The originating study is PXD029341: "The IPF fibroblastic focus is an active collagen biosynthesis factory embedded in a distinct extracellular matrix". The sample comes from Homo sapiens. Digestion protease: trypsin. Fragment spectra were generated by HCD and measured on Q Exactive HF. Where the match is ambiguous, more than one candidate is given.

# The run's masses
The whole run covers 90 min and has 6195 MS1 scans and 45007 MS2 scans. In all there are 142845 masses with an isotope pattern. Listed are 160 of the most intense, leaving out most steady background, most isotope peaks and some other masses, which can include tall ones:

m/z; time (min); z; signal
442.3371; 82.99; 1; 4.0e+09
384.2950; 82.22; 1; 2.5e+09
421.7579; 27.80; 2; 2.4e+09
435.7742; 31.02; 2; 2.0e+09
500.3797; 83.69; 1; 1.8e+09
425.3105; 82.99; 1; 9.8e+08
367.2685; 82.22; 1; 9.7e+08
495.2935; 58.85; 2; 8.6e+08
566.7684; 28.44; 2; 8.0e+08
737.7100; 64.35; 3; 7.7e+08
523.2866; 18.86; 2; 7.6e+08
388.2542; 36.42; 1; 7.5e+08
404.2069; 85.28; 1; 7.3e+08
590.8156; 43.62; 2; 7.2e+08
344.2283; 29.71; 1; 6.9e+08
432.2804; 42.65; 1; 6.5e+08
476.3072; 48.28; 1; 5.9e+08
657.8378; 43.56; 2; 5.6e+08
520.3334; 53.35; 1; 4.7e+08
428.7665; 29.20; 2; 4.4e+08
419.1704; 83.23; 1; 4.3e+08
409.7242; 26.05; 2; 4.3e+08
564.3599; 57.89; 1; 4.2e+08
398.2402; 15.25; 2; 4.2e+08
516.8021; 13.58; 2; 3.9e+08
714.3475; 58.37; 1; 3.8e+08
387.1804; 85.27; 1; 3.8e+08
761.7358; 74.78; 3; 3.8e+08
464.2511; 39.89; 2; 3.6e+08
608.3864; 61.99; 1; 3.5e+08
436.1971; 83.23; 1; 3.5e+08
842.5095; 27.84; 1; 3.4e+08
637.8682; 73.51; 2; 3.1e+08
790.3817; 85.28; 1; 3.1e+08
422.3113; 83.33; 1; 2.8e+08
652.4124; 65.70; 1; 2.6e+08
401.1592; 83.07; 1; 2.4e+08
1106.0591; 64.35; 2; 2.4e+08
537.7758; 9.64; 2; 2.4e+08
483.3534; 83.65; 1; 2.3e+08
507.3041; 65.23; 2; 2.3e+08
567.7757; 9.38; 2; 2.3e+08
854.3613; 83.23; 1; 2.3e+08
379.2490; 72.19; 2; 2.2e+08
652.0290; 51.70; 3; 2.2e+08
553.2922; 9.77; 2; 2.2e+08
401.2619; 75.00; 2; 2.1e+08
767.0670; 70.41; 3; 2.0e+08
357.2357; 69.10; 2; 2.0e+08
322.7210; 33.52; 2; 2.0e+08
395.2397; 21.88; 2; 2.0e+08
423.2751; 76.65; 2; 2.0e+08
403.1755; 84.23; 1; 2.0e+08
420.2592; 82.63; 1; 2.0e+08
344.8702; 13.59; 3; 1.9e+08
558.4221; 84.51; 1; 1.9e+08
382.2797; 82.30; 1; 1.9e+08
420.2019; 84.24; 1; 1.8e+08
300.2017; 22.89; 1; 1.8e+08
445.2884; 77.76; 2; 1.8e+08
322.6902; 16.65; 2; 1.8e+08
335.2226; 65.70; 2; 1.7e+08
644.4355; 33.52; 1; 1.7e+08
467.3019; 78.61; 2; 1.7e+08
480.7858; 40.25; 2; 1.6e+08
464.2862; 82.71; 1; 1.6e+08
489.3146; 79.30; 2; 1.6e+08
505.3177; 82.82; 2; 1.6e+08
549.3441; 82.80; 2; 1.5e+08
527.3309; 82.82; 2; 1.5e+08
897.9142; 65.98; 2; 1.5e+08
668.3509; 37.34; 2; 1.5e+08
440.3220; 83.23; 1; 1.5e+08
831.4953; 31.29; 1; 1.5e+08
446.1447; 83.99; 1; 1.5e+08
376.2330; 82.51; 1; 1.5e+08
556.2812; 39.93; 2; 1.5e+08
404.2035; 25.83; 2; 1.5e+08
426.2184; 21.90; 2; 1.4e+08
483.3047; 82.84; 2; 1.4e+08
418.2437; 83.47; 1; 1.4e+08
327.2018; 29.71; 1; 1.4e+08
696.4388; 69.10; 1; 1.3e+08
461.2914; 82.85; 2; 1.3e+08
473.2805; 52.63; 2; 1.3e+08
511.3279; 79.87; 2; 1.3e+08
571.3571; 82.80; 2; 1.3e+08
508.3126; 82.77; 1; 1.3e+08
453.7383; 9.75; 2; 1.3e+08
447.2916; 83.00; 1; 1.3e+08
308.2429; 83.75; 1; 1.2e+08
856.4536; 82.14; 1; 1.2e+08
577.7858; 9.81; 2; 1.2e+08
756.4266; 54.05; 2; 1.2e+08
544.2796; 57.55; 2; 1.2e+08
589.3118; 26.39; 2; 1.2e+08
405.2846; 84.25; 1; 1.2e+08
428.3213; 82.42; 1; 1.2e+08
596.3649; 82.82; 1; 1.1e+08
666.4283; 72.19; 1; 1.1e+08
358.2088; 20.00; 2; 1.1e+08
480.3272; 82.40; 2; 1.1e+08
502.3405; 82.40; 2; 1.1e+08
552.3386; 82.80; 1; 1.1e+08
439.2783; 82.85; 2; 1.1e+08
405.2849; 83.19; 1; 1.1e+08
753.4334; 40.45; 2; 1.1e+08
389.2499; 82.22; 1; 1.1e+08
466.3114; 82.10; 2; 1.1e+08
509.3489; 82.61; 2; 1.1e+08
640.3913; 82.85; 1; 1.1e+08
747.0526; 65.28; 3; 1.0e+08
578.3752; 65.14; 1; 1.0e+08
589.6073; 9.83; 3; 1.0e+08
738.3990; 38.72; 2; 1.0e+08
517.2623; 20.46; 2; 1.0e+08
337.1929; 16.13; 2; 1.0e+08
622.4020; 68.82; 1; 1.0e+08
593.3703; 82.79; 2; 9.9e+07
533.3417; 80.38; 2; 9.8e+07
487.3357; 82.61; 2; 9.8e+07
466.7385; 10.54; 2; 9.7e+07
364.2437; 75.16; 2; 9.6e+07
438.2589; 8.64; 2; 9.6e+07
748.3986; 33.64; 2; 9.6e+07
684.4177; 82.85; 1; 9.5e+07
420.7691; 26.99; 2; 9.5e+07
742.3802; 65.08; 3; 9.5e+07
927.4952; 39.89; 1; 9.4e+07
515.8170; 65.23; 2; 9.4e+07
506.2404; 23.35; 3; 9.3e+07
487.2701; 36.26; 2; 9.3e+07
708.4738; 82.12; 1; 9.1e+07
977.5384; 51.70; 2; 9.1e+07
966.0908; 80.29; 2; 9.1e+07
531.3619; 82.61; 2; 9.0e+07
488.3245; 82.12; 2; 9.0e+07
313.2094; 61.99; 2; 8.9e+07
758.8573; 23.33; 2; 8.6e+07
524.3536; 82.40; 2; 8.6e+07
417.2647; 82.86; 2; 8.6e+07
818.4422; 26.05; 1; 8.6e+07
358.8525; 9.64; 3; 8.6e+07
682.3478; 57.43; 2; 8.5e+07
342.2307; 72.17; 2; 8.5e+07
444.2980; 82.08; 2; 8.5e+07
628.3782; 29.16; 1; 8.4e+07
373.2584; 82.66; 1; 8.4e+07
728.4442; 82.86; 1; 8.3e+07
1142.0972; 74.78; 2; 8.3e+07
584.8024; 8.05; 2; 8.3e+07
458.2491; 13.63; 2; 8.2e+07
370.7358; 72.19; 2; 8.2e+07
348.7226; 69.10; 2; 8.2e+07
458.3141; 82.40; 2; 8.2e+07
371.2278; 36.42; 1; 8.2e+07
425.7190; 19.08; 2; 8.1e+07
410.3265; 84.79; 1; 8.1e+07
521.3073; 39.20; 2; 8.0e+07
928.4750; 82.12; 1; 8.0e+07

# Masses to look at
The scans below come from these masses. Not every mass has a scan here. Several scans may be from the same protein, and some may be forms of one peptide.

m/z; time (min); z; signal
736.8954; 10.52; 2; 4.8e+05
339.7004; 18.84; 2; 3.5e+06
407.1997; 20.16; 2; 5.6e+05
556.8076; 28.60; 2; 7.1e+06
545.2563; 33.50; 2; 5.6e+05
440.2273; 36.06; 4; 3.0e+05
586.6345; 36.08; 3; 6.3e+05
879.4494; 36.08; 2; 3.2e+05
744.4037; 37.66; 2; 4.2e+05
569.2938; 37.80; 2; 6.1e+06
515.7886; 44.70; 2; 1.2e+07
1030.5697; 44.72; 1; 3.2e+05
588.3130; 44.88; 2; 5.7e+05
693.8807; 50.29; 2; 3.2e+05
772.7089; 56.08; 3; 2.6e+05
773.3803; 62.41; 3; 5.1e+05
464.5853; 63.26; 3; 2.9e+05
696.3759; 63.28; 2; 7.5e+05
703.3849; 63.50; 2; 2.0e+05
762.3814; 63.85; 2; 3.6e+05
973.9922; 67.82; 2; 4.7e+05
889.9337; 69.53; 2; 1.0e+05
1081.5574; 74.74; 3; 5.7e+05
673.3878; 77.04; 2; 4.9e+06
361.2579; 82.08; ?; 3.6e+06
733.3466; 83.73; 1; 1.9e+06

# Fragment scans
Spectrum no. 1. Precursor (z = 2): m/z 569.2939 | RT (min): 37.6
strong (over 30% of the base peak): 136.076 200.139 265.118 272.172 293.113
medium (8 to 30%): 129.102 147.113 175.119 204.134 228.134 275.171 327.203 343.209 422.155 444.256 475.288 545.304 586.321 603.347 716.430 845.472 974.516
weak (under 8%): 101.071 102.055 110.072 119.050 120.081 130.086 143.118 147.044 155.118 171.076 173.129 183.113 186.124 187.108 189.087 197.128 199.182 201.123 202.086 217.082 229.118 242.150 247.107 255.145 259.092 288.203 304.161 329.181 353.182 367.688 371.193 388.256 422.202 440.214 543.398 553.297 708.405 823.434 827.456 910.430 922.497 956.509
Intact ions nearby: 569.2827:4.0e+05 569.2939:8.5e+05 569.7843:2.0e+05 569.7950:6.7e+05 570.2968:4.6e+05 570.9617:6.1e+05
Peak assignments:
| m/z | ion |
|---|---|
| 147.113 | y1 +K |
| 204.134 | y2 +G |
| 275.171 | y3 +A |
| 388.256 | y4 +L |
| 475.288 | y5 +S |
| 603.347 | y6 +Q |
| 716.430 | y7 +L |
| 845.472 | y8 +E |
| 974.516 | y9 +E |
| 293.113 | b2 +YE |
| 422.155 | b3 +E |
| 129.102 | y1-H2O |
| 130.086 | y1-NH3 |
| 186.124 | y2-H2O |
| 187.108 | y2-NH3 |
| 586.321 | y6-NH3 |
| 827.456 | y8-H2O |
| 956.509 | y9-H2O |
| 265.118 | a2 |
| 173.129 | internal-SL-CO |
| 183.113 | internal-SL-H2O |
| 201.123 | internal-SL |
| 242.150 | internal-LQ |
| 259.092 | internal-EE |
| 329.181 | internal-LQS |
| 353.182 | internal-ELQ-H2O |
| 371.193 | internal-ELQ |
| 101.071 | immonium Q |
| 102.055 | immonium E |
| 136.076 | immonium Y |
Proposed peptides:
* YEELQSLAGK, confident
Source protein: Keratin, type II cytoskeletal 8 (KRT8, P05787) (or a close relative)

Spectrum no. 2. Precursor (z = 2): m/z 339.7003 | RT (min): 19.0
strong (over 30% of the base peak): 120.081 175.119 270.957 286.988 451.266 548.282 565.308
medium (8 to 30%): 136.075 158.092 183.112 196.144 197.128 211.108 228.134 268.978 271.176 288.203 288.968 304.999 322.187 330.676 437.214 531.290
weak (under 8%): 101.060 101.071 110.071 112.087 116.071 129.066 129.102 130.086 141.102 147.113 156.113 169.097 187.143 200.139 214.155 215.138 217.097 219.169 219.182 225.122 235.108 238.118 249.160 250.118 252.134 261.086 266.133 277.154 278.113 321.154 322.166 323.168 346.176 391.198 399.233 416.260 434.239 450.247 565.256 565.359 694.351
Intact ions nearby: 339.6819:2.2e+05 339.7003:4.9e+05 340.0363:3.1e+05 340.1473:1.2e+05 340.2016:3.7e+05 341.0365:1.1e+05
Peak assignments: no assignments
Proposed peptides: unassigned

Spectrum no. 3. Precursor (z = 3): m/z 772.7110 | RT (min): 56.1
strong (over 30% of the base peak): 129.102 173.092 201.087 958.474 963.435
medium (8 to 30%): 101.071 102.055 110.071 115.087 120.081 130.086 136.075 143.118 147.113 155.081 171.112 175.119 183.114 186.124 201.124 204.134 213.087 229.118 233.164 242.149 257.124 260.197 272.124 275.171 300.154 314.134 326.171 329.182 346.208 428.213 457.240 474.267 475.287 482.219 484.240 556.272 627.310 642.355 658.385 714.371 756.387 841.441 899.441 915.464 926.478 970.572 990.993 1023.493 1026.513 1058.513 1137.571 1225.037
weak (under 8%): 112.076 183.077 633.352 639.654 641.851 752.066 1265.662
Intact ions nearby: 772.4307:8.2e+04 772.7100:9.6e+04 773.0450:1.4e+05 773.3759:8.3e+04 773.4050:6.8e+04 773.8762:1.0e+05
Peak assignments:
| m/z | ion |
|---|---|
| 147.113 | y1 +K |
| 204.134 | y2 +G |
| 275.171 | y3 +A |
| 475.287 | y5 +SL |
| 1137.571 | y10 |
| 1265.662 | y11 +K |
| 958.474 | y16++ |
| 1058.513 | y18++ +AE |
| 201.087 | b2 +AE |
| 272.124 | b3 +A |
| 129.102 | y1-H2O |
| 130.086 | y1-NH3 |
| 186.124 | y2-H2O |
| 183.077 | b2-H2O |
| 173.092 | a2 |
| 242.149 | internal-LAG |
| 329.182 | internal-LQS |
| 101.071 | immonium Q |
| 102.055 | immonium E |
| 136.075 | immonium Y |
Proposed peptides:
* AEAES(+27.99)MYQIKYEELQSLAGK, unlikely
Source protein: Keratin, type II cytoskeletal 8 (KRT8, P05787) (or a close relative), if the peptide is right

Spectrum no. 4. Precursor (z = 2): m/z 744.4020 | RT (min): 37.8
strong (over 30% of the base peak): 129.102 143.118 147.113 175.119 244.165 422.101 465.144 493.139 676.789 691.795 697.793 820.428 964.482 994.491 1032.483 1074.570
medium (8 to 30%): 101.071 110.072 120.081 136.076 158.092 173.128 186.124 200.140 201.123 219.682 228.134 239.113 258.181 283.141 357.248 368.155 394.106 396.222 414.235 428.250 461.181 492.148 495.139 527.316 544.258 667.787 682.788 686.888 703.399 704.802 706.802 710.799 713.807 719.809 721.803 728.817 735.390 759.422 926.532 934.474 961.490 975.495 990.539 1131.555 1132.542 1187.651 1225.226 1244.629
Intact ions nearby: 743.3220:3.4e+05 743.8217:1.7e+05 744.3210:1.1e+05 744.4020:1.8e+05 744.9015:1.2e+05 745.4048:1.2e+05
Peak assignments: no assignments
Proposed peptides: unknown

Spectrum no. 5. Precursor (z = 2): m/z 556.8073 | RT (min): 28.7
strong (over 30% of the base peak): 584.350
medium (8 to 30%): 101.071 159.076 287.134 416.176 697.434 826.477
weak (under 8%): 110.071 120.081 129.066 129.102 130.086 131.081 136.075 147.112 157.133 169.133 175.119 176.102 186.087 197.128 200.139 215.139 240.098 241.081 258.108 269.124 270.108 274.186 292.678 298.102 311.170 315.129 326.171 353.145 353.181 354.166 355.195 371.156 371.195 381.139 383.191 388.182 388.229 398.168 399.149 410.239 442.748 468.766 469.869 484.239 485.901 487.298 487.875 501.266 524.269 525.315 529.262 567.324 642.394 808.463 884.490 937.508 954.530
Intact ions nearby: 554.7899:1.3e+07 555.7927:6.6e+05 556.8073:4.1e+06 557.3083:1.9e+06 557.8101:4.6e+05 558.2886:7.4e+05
Peak assignments:
| m/z | ion |
|---|---|
| 175.119 | y1 +R |
| 274.186 | y2 +V |
| 388.229 | y3 +N |
| 487.298 | y4 +V |
| 584.350 | y5 +P |
| 292.678 | y5++ |
| 697.434 | y6 +I |
| 826.477 | y7 +E |
| 954.530 | y8 +Q |
| 159.076 | b2 +TG |
| 287.134 | b3 +Q |
| 416.176 | b4 +E |
| 529.262 | b5 +I |
| 567.324 | y5-NH3 |
| 808.463 | y7-H2O |
| 937.508 | y8-NH3 |
| 468.766 | y8-H2O++ |
| 269.124 | b3-H2O |
| 270.108 | b3-NH3 |
| 398.168 | b4-H2O |
| 399.149 | b4-NH3 |
| 131.081 | a2 |
| 388.182 | a4 |
| 501.266 | a5 |
| 169.133 | internal-PV-CO |
| 186.087 | internal-GQ |
| 197.128 | internal-PV |
| 240.098 | internal-QE-H2O |
| 258.108 | internal-QE |
| 311.170 | internal-PVN |
| 315.129 | internal-GQE |
| 353.181 | internal-QEI-H2O |
| 371.195 | internal-QEI |
| 410.239 | internal-PVNV |
| 101.071 | immonium Q |
Proposed peptides:
* TGQEIPVNVR, confident
Source protein: Cytosolic non-specific dipeptidase (CNDP2, Q96KP4)

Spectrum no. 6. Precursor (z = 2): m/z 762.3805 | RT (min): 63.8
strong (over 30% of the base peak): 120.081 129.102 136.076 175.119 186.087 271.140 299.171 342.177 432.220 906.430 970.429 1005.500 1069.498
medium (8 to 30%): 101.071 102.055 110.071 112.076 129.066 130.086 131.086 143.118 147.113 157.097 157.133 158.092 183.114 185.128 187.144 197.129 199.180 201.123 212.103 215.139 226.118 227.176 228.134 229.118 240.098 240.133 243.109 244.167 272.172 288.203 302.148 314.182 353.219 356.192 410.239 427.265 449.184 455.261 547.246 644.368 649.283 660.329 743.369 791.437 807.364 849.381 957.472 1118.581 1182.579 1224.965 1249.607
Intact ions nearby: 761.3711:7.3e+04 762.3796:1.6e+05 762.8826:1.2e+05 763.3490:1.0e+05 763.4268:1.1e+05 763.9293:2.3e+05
Peak assignments:
| m/z | ion |
|---|---|
| 175.119 | y1 +R |
| 432.220 | y4 +AAD |
| 547.246 | y5 +D |
| 660.329 | y6 +I |
| 807.364 | y7 +M(+15.99) |
| 970.429 | y8 +Y |
| 1069.498 | y9 +V |
| 1182.579 | y10 +I |
| 157.097 | b2 +GV |
| 271.140 | b3 +N |
| 342.177 | b4 +A |
| 455.261 | b5 +I |
| 158.092 | y1-NH3 |
| 743.369 | y7-CH4SO |
| 906.430 | y8-CH4SO |
| 1005.500 | y9-CH4SO |
| 1118.581 | y10-CH4SO |
| 129.102 | a2 |
| 314.182 | a4 |
| 427.265 | a5 |
| 299.171 | internal-NAI |
| 136.076 | immonium Y |
Proposed peptides:
* GVNAIVYM(+15.99)IDAADR, confident
Source protein: ADP-ribosylation factor-like protein 8B (ARL8B, Q9NVJ2)

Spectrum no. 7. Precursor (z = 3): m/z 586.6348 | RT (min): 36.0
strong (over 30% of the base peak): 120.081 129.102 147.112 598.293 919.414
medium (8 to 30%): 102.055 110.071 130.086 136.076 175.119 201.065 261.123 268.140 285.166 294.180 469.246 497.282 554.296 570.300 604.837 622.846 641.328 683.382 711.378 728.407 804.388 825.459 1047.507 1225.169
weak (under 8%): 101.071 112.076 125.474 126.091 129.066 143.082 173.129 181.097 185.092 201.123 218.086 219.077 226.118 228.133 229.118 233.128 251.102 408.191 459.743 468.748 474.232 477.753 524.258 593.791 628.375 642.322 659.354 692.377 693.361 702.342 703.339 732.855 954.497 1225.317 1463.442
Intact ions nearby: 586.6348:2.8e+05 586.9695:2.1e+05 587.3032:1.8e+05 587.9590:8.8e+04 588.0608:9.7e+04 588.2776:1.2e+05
Peak assignments:
| m/z | ion |
|---|---|
| 147.112 | y1 +K |
| 294.180 | y2 +F |
| 554.296 | y4 +PY |
| 641.328 | y5 +S |
| 804.388 | y6 +Y |
| 919.414 | y7 +D |
| 1047.507 | y8 +K |
| 524.258 | y8++ |
| 285.166 | b2 +QR |
| 469.246 | b4 +PS |
| 598.293 | b5 +E |
| 711.378 | b6 +I |
| 954.497 | b8 +KD |
| 477.753 | b8++ |
| 732.855 | b12++ |
| 129.102 | y1-H2O |
| 130.086 | y1-NH3 |
| 268.140 | b2-NH3 |
| 693.361 | b6-H2O |
| 468.748 | b8-H2O++ |
| 593.791 | b10-H2O++ |
| 642.322 | b11-H2O++ |
| 101.071 | a1 |
| 570.300 | a5 |
| 683.382 | a6 |
| 185.092 | internal-PS |
| 233.128 | internal-PY-CO |
| 251.102 | internal-YS |
| 261.123 | internal-PY |
| 408.191 | internal-PYF |
| 102.055 | immonium E |
| 120.081 | immonium F |
| 136.076 | immonium Y |
Proposed peptides:
* QRPSEIKDYSPYFK, confident
Source protein: Keratin, type I cytoskeletal 16 (KRT16, P08779) (or a close relative), a common contaminant

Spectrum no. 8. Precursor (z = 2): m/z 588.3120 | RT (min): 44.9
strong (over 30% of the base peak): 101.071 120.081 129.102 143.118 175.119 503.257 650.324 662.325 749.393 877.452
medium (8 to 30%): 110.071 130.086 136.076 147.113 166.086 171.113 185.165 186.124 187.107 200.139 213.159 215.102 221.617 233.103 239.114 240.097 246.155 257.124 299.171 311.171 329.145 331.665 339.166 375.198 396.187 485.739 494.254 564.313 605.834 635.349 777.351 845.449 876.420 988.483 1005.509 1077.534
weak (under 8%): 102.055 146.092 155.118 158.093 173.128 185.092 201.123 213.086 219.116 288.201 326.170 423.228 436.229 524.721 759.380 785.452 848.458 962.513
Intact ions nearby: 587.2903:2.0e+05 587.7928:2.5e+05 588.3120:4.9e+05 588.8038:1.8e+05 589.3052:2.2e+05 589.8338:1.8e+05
Peak assignments:
| m/z | ion |
|---|---|
| 175.119 | y1 +R |
| 246.155 | y2 +A |
| 375.198 | y3 +E |
| 503.257 | y5 +GA |
| 650.324 | y6 +F |
| 749.393 | y7 +V |
| 877.452 | y8 +Q |
| 1005.509 | y9 +Q |
| 171.113 | b2 +GI |
| 299.171 | b3 +Q |
| 158.093 | y1-NH3 |
| 988.483 | y9-NH3 |
| 494.254 | y9-H2O++ |
| 143.118 | a2 |
| 257.124 | internal-QQ |
| 329.145 | internal-GAEA |
| 101.071 | immonium Q |
| 102.055 | immonium E |
| 120.081 | immonium F |
Proposed peptides:
* GIQQVFGAEAR, confident
Source protein: GTPase IMAP family member 8 (GIMAP8, Q8ND71)

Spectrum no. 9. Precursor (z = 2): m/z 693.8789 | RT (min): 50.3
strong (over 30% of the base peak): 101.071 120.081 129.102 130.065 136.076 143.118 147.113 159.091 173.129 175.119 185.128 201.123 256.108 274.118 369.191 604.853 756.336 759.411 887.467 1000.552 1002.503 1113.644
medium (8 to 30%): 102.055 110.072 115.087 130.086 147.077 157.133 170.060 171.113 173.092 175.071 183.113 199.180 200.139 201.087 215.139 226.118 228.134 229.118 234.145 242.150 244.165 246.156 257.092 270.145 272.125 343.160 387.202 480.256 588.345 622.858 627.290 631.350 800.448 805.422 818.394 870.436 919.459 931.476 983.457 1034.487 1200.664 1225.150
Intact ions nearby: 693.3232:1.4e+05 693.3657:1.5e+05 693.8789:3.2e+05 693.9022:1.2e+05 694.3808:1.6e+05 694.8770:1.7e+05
Peak assignments:
| m/z | ion |
|---|---|
| 175.119 | y1 +R |
| 246.156 | y2 +A |
| 631.350 | y5 +QK(+27.99)T |
| 759.411 | y6 +Q |
| 887.467 | y7 +Q |
| 1000.552 | y8 +L |
| 1113.644 | y9 +L |
| 1200.664 | y10 +S |
| 274.118 | b2 +WS |
| 387.202 | b3 +L |
| 870.436 | y7-NH3 |
| 256.108 | b2-H2O |
| 369.191 | b3-H2O |
| 101.071 | immonium Q |
| 159.091 | immonium W |
Proposed peptides:
* WSLLQQQK(+27.99)TAR, probable
Source protein: Keratin, type II cytoskeletal 8 (KRT8, P05787) (or a close relative)

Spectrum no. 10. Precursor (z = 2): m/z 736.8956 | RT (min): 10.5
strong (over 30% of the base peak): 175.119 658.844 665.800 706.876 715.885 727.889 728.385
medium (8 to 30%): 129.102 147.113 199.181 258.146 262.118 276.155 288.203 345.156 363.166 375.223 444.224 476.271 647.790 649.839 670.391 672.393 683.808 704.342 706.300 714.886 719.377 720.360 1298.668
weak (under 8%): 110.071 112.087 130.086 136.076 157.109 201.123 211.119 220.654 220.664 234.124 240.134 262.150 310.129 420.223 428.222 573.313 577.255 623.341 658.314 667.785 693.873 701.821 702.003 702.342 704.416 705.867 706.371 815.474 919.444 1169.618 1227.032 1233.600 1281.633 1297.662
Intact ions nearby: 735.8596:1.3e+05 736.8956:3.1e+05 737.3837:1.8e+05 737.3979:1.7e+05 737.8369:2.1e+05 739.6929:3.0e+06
Peak assignments: no assignments
Proposed peptides: none found

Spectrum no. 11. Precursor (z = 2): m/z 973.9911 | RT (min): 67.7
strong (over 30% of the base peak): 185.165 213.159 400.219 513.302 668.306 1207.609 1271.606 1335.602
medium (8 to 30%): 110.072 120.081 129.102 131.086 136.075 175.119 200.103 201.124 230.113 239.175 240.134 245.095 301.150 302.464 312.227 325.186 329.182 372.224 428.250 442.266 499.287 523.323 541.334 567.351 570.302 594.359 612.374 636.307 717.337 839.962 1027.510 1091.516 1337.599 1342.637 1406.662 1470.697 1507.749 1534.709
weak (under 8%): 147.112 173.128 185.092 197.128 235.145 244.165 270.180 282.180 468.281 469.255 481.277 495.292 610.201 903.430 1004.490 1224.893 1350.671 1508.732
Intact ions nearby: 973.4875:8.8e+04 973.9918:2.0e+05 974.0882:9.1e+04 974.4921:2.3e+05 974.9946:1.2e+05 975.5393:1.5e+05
Peak assignments:
| m/z | ion |
|---|---|
| 175.119 | y1 +R |
| 469.255 | y3 +FF |
| 570.302 | y4 +T |
| 717.337 | y5 +M(+15.99) |
| 903.430 | y7 +SV |
| 1004.490 | y8 +T |
| 1091.516 | y9 +S |
| 1335.602 | y11 +PM(+15.99) |
| 668.306 | y11++ |
| 1534.709 | y14 +GAA |
| 213.159 | b2 +VI |
| 312.227 | b3 +V |
| 541.334 | b6 +TGA |
| 612.374 | b7 +A |
| 1271.606 | y11-CH4SO |
| 636.307 | y11-CH4SO++ |
| 1342.637 | y12-CH4SO |
| 1470.697 | y14-CH4SO |
| 523.323 | b6-H2O |
| 594.359 | b7-H2O |
| 185.165 | a2 |
| 200.103 | internal-GAA |
| 230.113 | internal-TGA |
| 240.134 | internal-AAP |
| 301.150 | internal-TGAA |
| 329.182 | internal-VTGA |
| 120.081 | immonium F |
Proposed peptides:
* VIVTGAAPM(+15.99)STSVM(+15.99)TFFR, confident
Source protein: Long-chain-fatty-acid--CoA ligase 5 (ACSL5, Q9ULC5)

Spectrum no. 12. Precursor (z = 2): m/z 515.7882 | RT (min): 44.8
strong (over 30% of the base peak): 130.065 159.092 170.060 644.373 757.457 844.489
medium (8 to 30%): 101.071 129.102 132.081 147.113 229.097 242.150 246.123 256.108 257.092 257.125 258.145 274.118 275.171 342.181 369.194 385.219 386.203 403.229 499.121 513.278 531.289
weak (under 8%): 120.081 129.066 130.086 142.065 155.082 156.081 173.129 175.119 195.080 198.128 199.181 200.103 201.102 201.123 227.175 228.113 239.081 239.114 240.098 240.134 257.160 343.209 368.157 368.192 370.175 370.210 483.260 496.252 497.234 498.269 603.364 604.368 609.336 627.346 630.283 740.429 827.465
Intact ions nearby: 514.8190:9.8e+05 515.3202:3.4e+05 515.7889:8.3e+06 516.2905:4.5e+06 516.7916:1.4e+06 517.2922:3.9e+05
Against scan 9, the neutral mass is about 356.18 Da lighter. Recurring here: scan 9's b2. Moved by the same mass: scan 9's y5 to 275.171 (y2 here), y6 to 403.229 (y3 here), y7 to 531.289 (y4 here), y8 to 644.373 (y5 here), y9 to 757.457 (y6 here).
Peak assignments:
| m/z | ion |
|---|---|
| 147.113 | y1 +K |
| 275.171 | y2 +Q |
| 403.229 | y3 +Q |
| 531.289 | y4 +Q |
| 644.373 | y5 +L |
| 757.457 | y6 +L |
| 844.489 | y7 +S |
| 274.118 | b2 +WS |
| 129.102 | y1-H2O |
| 130.086 | y1-NH3 |
| 257.160 | y2-H2O |
| 258.145 | y2-NH3 |
| 385.219 | y3-H2O |
| 386.203 | y3-NH3 |
| 513.278 | y4-H2O |
| 627.346 | y5-NH3 |
| 740.429 | y6-NH3 |
| 827.465 | y7-NH3 |
| 256.108 | b2-H2O |
| 369.194 | b3-H2O |
| 246.123 | a2 |
| 173.129 | internal-SL-CO |
| 199.181 | internal-LL-CO |
| 201.123 | internal-SL |
| 227.175 | internal-LL |
| 242.150 | internal-LQ |
| 257.125 | internal-QQ |
| 370.210 | internal-LQQ |
| 498.269 | internal-LQQQ |
| 101.071 | immonium Q |
| 159.092 | immonium W |
Proposed peptides:
* WSLLQQQK, confident
Source protein: Keratin, type II cytoskeletal 8 (KRT8, P05787) (or a close relative)

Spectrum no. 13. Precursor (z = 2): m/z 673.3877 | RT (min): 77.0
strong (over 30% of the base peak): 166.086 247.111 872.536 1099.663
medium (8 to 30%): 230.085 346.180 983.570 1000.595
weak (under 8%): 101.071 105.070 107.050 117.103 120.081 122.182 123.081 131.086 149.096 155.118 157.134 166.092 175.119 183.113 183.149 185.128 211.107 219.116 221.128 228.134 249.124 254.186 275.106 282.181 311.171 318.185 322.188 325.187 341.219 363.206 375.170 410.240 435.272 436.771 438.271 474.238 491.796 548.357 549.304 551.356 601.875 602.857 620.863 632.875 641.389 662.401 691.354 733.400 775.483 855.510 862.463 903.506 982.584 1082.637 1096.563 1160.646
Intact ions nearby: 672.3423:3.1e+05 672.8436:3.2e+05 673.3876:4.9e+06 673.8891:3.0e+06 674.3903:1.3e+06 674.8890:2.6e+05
Peak assignments:
| m/z | ion |
|---|---|
| 175.119 | y1 +R |
| 322.188 | y2 +F |
| 435.272 | y3 +I |
| 548.357 | y4 +L |
| 662.401 | y5 +N |
| 775.483 | y6 +I |
| 872.536 | y7 +P |
| 436.771 | y7++ |
| 1000.595 | y8 +Q |
| 1099.663 | y9 +V |
| 247.111 | b2 +VM(+15.99) |
| 346.180 | b3 +V |
| 474.238 | b4 +Q |
| 855.510 | y7-NH3 |
| 983.570 | y8-NH3 |
| 1082.637 | y9-NH3 |
| 183.113 | b2-CH4SO |
| 282.181 | b3-CH4SO |
| 410.240 | b4-CH4SO |
| 219.116 | a2 |
| 318.185 | a3 |
| 641.389 | precursor-CH4SO++ |
| 228.134 | internal-VQ |
| 325.187 | internal-VQP |
| 341.219 | internal-INL |
| 375.170 | internal-M(+15.99)VQ |
| 438.271 | internal-VQPI |
| 551.356 | internal-PINLI |
| 101.071 | immonium Q |
| 120.081 | immonium F |
Proposed peptides:
* VM(+15.99)VQPINLIFR, confident
Source protein: Small nuclear ribonucleoprotein E (SNRPE, P62304)

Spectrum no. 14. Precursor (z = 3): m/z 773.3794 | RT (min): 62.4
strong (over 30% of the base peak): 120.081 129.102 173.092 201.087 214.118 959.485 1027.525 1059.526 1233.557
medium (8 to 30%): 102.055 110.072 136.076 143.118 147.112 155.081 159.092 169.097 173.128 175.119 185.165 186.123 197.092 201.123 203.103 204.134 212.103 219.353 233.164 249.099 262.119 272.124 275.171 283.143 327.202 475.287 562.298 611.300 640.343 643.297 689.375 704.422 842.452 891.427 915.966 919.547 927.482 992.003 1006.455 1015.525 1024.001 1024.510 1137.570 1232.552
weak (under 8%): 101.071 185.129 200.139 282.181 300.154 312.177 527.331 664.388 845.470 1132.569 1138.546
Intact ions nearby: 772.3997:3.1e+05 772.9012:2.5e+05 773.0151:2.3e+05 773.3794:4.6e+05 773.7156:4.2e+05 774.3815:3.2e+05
Relative to scan 1, this peptide measures about 1180.54 Da heavier. The peaks in common include scan 1's y1, y2, y3, y5 and y8.
Peak assignments:
| m/z | ion |
|---|---|
| 147.112 | y1 +K |
| 204.134 | y2 +G |
| 275.171 | y3 +A |
| 475.287 | y5 +SL |
| 845.470 | y8 +ELQ |
| 1137.570 | y10 +YE |
| 640.343 | y11++ +K(+14.02) |
| 842.452 | y14++ +YQI |
| 915.966 | y15++ +M(+15.99) |
| 959.485 | y16++ +S |
| 1024.001 | y17++ +E |
| 1059.526 | y18++ +A |
| 201.087 | b2 +AE |
| 272.124 | b3 +A |
| 129.102 | y1-H2O |
| 186.123 | y2-H2O |
| 927.482 | y16-CH4SO++ |
| 992.003 | y17-CH4SO++ |
| 1027.525 | y18-CH4SO++ |
| 173.092 | a2 |
| 101.071 | immonium Q |
| 102.055 | immonium E |
| 136.076 | immonium Y |
| 1024.510 | y17++ M+1 |
Proposed peptides:
* AEAESM(+15.99)YQIK(+14.02)YEELQSLAGK, probable
Source protein: Keratin, type II cytoskeletal 8 (KRT8, P05787) (or a close relative)

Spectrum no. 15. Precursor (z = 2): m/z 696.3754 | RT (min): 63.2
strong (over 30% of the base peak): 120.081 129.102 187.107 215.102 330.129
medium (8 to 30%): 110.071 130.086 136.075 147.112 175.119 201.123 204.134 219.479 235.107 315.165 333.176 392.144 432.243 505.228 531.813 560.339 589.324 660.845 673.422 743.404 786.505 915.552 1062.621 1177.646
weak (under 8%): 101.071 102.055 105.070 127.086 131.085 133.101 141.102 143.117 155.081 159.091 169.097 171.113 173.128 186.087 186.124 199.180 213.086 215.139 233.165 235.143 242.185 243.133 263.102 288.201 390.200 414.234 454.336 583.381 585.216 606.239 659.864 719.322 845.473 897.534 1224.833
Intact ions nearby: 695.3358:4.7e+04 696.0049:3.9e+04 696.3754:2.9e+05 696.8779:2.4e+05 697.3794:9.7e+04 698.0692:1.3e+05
Peak assignments:
| m/z | ion |
|---|---|
| 147.112 | y1 +K |
| 204.134 | y2 +G |
| 333.176 | y3 +E |
| 432.243 | y4 +V |
| 560.339 | y5 +K |
| 673.422 | y6 +I |
| 786.505 | y7 +L |
| 915.552 | y8 +E |
| 1062.621 | y9 +F |
| 531.813 | y9++ |
| 1177.646 | y10 +D |
| 589.324 | y10++ |
| 215.102 | b2 +DV |
| 330.129 | b3 +D |
| 606.239 | b5 +FE |
| 719.322 | b6 +L |
| 129.102 | y1-H2O |
| 130.086 | y1-NH3 |
| 186.124 | y2-H2O |
| 315.165 | y3-H2O |
| 414.234 | y4-H2O |
| 897.534 | y8-H2O |
| 187.107 | a2 |
| 215.139 | internal-EL-CO |
| 235.107 | internal-DF-CO |
| 242.185 | internal-IK |
| 243.133 | internal-EL |
| 263.102 | internal-DF |
| 390.200 | internal-FEL |
| 392.144 | internal-DFE |
| 454.336 | internal-LIKV |
| 505.228 | internal-DFEL |
| 102.055 | immonium E |
| 120.081 | immonium F |
Proposed peptides:
* DVDFELIKVEGK, confident
Source protein: T-complex protein 1 subunit epsilon (CCT5, P48643)

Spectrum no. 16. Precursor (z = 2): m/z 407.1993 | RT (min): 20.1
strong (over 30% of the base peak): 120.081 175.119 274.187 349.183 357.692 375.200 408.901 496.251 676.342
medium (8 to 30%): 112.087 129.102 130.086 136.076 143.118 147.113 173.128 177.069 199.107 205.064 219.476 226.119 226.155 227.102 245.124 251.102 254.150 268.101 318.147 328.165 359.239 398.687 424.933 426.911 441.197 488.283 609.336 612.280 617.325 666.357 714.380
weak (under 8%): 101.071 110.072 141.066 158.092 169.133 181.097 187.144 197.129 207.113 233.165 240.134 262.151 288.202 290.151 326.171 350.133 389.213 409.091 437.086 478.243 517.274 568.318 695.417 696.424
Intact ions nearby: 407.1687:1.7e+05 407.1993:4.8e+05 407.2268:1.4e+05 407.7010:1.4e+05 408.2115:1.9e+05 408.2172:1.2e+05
Peak assignments:
| m/z | ion |
|---|---|
| 175.119 | y1 +R |
| 262.151 | y2 +S |
| 349.183 | y3 +S |
| 496.251 | y4 +F |
| 609.336 | y5 +I |
| 666.357 | y6 +G |
| 205.064 | b2 +M(+15.99)G |
| 318.147 | b3 +I |
| 158.092 | y1-NH3 |
| 245.124 | y2-NH3 |
| 478.243 | y4-H2O |
| 141.066 | b2-CH4SO |
| 254.150 | b3-CH4SO |
| 177.069 | a2 |
| 290.151 | a3 |
| 375.200 | precursor-CH4SO++ |
| 398.687 | precursor-NH3++ |
| 112.087 | immonium R-NH3 |
| 120.081 | immonium F |
Proposed peptides:
* M(+15.99)GIFSSR, confident
Source protein: Dolichyl-phosphate beta-glucosyltransferase (ALG5, Q9Y673)
Apparently also in the isolation window: VPEVDVR/2 at m/z 407.23, with b2 197.129, y2 274.187, b3 326.171, y3 389.213, y4 488.283, y5 617.325, y6 714.380

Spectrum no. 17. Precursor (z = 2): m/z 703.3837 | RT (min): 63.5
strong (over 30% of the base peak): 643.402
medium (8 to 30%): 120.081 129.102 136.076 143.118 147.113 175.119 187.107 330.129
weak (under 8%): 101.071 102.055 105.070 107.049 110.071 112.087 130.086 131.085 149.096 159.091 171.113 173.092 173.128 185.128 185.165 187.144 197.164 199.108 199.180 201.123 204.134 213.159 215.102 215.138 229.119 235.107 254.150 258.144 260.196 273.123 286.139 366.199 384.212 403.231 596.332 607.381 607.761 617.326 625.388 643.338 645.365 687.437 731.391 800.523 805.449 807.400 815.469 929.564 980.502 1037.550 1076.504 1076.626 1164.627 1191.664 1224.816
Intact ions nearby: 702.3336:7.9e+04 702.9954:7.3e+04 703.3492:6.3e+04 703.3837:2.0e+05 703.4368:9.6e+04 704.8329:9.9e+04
Relative to scan 15, this peptide measures about 14.02 Da heavier. Shared peaks include scan 15's b2, b3, y1 and y2. Shifted by that mass: that scan's y6 to 687.437, y7 to 800.523, y8 to 929.564, y9 to 1076.626, y10 to 1191.664.
Peak assignments:
| m/z | ion |
|---|---|
| 147.113 | y1 +K |
| 204.134 | y2 +G |
| 687.437 | y6 |
| 800.523 | y7 +L |
| 929.564 | y8 +E |
| 1076.626 | y9 +F |
| 1191.664 | y10 +D |
| 596.332 | y10++ |
| 215.102 | b2 +DV |
| 330.129 | b3 +D |
| 129.102 | y1-H2O |
| 130.086 | y1-NH3 |
| 187.107 | a2 |
| 286.139 | internal-VEG |
| 102.055 | immonium E |
| 120.081 | immonium F |
Proposed peptides:
* DVDFELIK(+14.02)VEGK, likely
* DVDFELIKVE(+14.02)GK, unlikely
Too few site-determining ions to place the modification firmly.
Source protein: T-complex protein 1 subunit epsilon (CCT5, P48643)

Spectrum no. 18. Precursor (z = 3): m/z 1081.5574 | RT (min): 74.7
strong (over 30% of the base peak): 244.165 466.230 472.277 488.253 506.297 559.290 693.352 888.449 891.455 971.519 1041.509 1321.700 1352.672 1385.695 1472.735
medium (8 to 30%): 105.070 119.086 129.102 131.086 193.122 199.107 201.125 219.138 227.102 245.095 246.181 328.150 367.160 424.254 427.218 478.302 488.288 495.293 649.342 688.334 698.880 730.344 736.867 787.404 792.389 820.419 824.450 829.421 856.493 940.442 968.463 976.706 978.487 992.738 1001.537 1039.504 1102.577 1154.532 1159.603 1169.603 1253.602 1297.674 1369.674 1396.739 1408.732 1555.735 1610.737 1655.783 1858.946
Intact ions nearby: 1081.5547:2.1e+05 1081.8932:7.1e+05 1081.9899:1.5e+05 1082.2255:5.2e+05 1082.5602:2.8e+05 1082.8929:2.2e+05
Peak assignments:
| m/z | ion |
|---|---|
| 244.165 | y2 +PK |
| 488.253 | y4 +PM(+15.99) |
| 559.290 | y5 +A |
| 688.334 | y6 +E |
| 787.404 | y7 +V |
| 888.449 | y8 +T |
| 1001.537 | y9 +L |
| 1102.577 | y10 +T |
| 1159.603 | y11 +G |
| 1385.695 | y13 +PE |
| 693.352 | y13++ |
| 1472.735 | y14 +S |
| 736.867 | y14++ |
| 506.297 | b4 |
| 856.493 | b8 |
| 971.519 | b9 +D |
| 1297.674 | b12 +PTQ |
| 649.342 | b12++ |
| 1396.739 | b13 +V |
| 698.880 | b13++ |
| 829.421 | b16++ +SSS |
| 129.102 | y1-H2O |
| 424.254 | y4-CH4SO |
| 495.293 | y5-CH4SO |
| 824.450 | y8-CH4SO |
| 1321.700 | y13-CH4SO |
| 1408.732 | y14-CH4SO |
| 488.288 | b4-H2O |
| 820.419 | b16-H2O++ |
| 478.302 | a4 |
| 199.107 | internal-PT |
| 201.125 | internal-SL |
| 227.102 | internal-PE |
| 245.095 | internal-PM(+15.99) |
| 427.218 | internal-LSPE |
| 466.230 | internal-PPGVD |
Proposed peptides:
* KYTLPPGVDPTQVSSSLSPEGTLTVEAPM(+15.99)PK, confident
Source protein: Heat shock protein beta-1 (HSPB1, P04792)

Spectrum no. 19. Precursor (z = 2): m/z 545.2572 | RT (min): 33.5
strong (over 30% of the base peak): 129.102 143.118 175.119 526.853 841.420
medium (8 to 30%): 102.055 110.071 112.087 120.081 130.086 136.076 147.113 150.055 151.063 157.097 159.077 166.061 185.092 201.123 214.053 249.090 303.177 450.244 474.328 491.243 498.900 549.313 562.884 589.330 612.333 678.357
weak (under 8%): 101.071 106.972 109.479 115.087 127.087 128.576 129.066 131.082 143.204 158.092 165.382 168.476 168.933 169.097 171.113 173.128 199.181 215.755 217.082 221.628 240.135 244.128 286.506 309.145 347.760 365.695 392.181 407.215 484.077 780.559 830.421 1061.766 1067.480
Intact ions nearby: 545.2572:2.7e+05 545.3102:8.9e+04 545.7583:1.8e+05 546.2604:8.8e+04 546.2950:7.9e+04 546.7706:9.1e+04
Peak assignments:
| m/z | ion |
|---|---|
| 175.119 | y1 +R |
| 303.177 | y2 +Q |
| 450.244 | y3 +F |
| 549.313 | y4 +V |
| 678.357 | y5 +E |
| 841.420 | y6 +Y |
| 249.090 | b2 +TM(+15.99) |
| 158.092 | y1-NH3 |
| 185.092 | b2-CH4SO |
| 392.181 | internal-YEV |
| 101.071 | immonium Q |
| 102.055 | immonium E |
| 112.087 | immonium R-NH3 |
| 120.081 | immonium F |
| 136.076 | immonium Y |
Proposed peptides:
* TM(+15.99)YEVFQR, confident
Source protein: Long-chain-fatty-acid--CoA ligase 5 (ACSL5, Q9ULC5)

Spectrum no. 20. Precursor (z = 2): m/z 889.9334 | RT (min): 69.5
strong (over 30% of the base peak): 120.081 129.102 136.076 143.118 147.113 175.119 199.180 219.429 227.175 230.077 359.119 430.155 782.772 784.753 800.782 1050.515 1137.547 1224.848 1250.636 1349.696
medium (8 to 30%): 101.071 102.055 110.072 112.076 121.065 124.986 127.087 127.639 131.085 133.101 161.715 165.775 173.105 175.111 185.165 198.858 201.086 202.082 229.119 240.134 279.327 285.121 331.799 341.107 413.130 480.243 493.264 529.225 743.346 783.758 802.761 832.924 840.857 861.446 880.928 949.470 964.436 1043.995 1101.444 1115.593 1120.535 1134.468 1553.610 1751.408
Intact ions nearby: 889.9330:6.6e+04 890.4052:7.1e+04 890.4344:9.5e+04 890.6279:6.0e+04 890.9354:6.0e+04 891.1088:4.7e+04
Peak assignments:
| m/z | ion |
|---|---|
| 147.113 | y1 +K |
| 480.243 | y4 +FGE |
| 949.470 | y8 |
| 1050.515 | y9 +T |
| 1137.547 | y10 +S |
| 1250.636 | y11 +L |
| 1349.696 | y12 +V |
| 230.077 | b2 +ND |
| 359.119 | b3 +E |
| 430.155 | b4 +A |
| 529.225 | b5 +V |
| 129.102 | y1-H2O |
| 1120.535 | y10-NH3 |
| 341.107 | b3-H2O |
| 413.130 | b4-NH3 |
| 202.082 | a2 |
| 880.928 | precursor-H2O++ |
| 101.071 | immonium Q |
| 102.055 | immonium E |
| 120.081 | immonium F |
Proposed peptides:
* NDEAVLSTIQNNFGEK, confident
Source protein: GTPase IMAP family member 8 (GIMAP8, Q8ND71)

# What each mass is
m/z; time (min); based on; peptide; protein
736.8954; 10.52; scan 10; unlabelled; -
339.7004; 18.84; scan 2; unlabelled; -
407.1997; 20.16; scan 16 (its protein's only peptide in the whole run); M(+15.99)GIFSSR; ALG5 (rests on one peptide)
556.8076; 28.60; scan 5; TGQEIPVNVR; CNDP2
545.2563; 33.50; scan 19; TM(+15.99)YEVFQR; ACSL5
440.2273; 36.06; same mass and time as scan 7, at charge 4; QRPSEIKDYSPYFK; KRT16 (or a close relative), a contaminant
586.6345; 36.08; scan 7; QRPSEIKDYSPYFK; KRT16 (or a close relative), a contaminant
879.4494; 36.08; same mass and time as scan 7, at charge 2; QRPSEIKDYSPYFK; KRT16 (or a close relative), a contaminant
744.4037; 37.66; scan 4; unlabelled; -
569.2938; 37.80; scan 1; YEELQSLAGK; KRT8 (or a close relative)
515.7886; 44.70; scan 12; WSLLQQQK; KRT8 (or a close relative)
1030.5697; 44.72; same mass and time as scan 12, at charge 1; WSLLQQQK; KRT8 (or a close relative)
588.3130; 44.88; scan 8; GIQQVFGAEAR; GIMAP8
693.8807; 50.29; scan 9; WSLLQQQK(+27.99)TAR; KRT8 (or a close relative)
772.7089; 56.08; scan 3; AEAES(+27.99)MYQIKYEELQSLAGK (only a guess); KRT8 (or a close relative), if the peptide is right
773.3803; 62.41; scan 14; AEAESM(+15.99)YQIK(+14.02)YEELQSLAGK; KRT8 (or a close relative)
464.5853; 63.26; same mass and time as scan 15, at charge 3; DVDFELIKVEGK; CCT5
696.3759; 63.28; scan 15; DVDFELIKVEGK; CCT5
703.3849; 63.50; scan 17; DVDFELIK(+14.02)VEGK (site uncertain); CCT5
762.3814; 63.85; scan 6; GVNAIVYM(+15.99)IDAADR; ARL8B
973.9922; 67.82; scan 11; VIVTGAAPM(+15.99)STSVM(+15.99)TFFR; ACSL5
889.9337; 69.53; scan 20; NDEAVLSTIQNNFGEK; GIMAP8
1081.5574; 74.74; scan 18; KYTLPPGVDPTQVSSSLSPEGTLTVEAPM(+15.99)PK; HSPB1
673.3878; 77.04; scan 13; VM(+15.99)VQPINLIFR; SNRPE
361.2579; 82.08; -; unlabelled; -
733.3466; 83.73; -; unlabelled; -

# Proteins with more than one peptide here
- Scans 1, 9, 12 and 14: 4 peptides of Keratin, type II cytoskeletal 8 (KRT8, P05787). These scans cover residues 123-133 and 276-295 of its 483 residues. Scan 3 may belong here too.
- Scans 8 and 20: 2 peptides of GTPase IMAP family member 8 (GIMAP8, Q8ND71). These scans cover residues 116-126 and 339-354 of its 665 residues.
- Scans 11 and 19: 2 peptides of Long-chain-fatty-acid--CoA ligase 5 (ACSL5, Q9ULC5). These scans cover residues 76-83 and 415-432 of its 683 residues.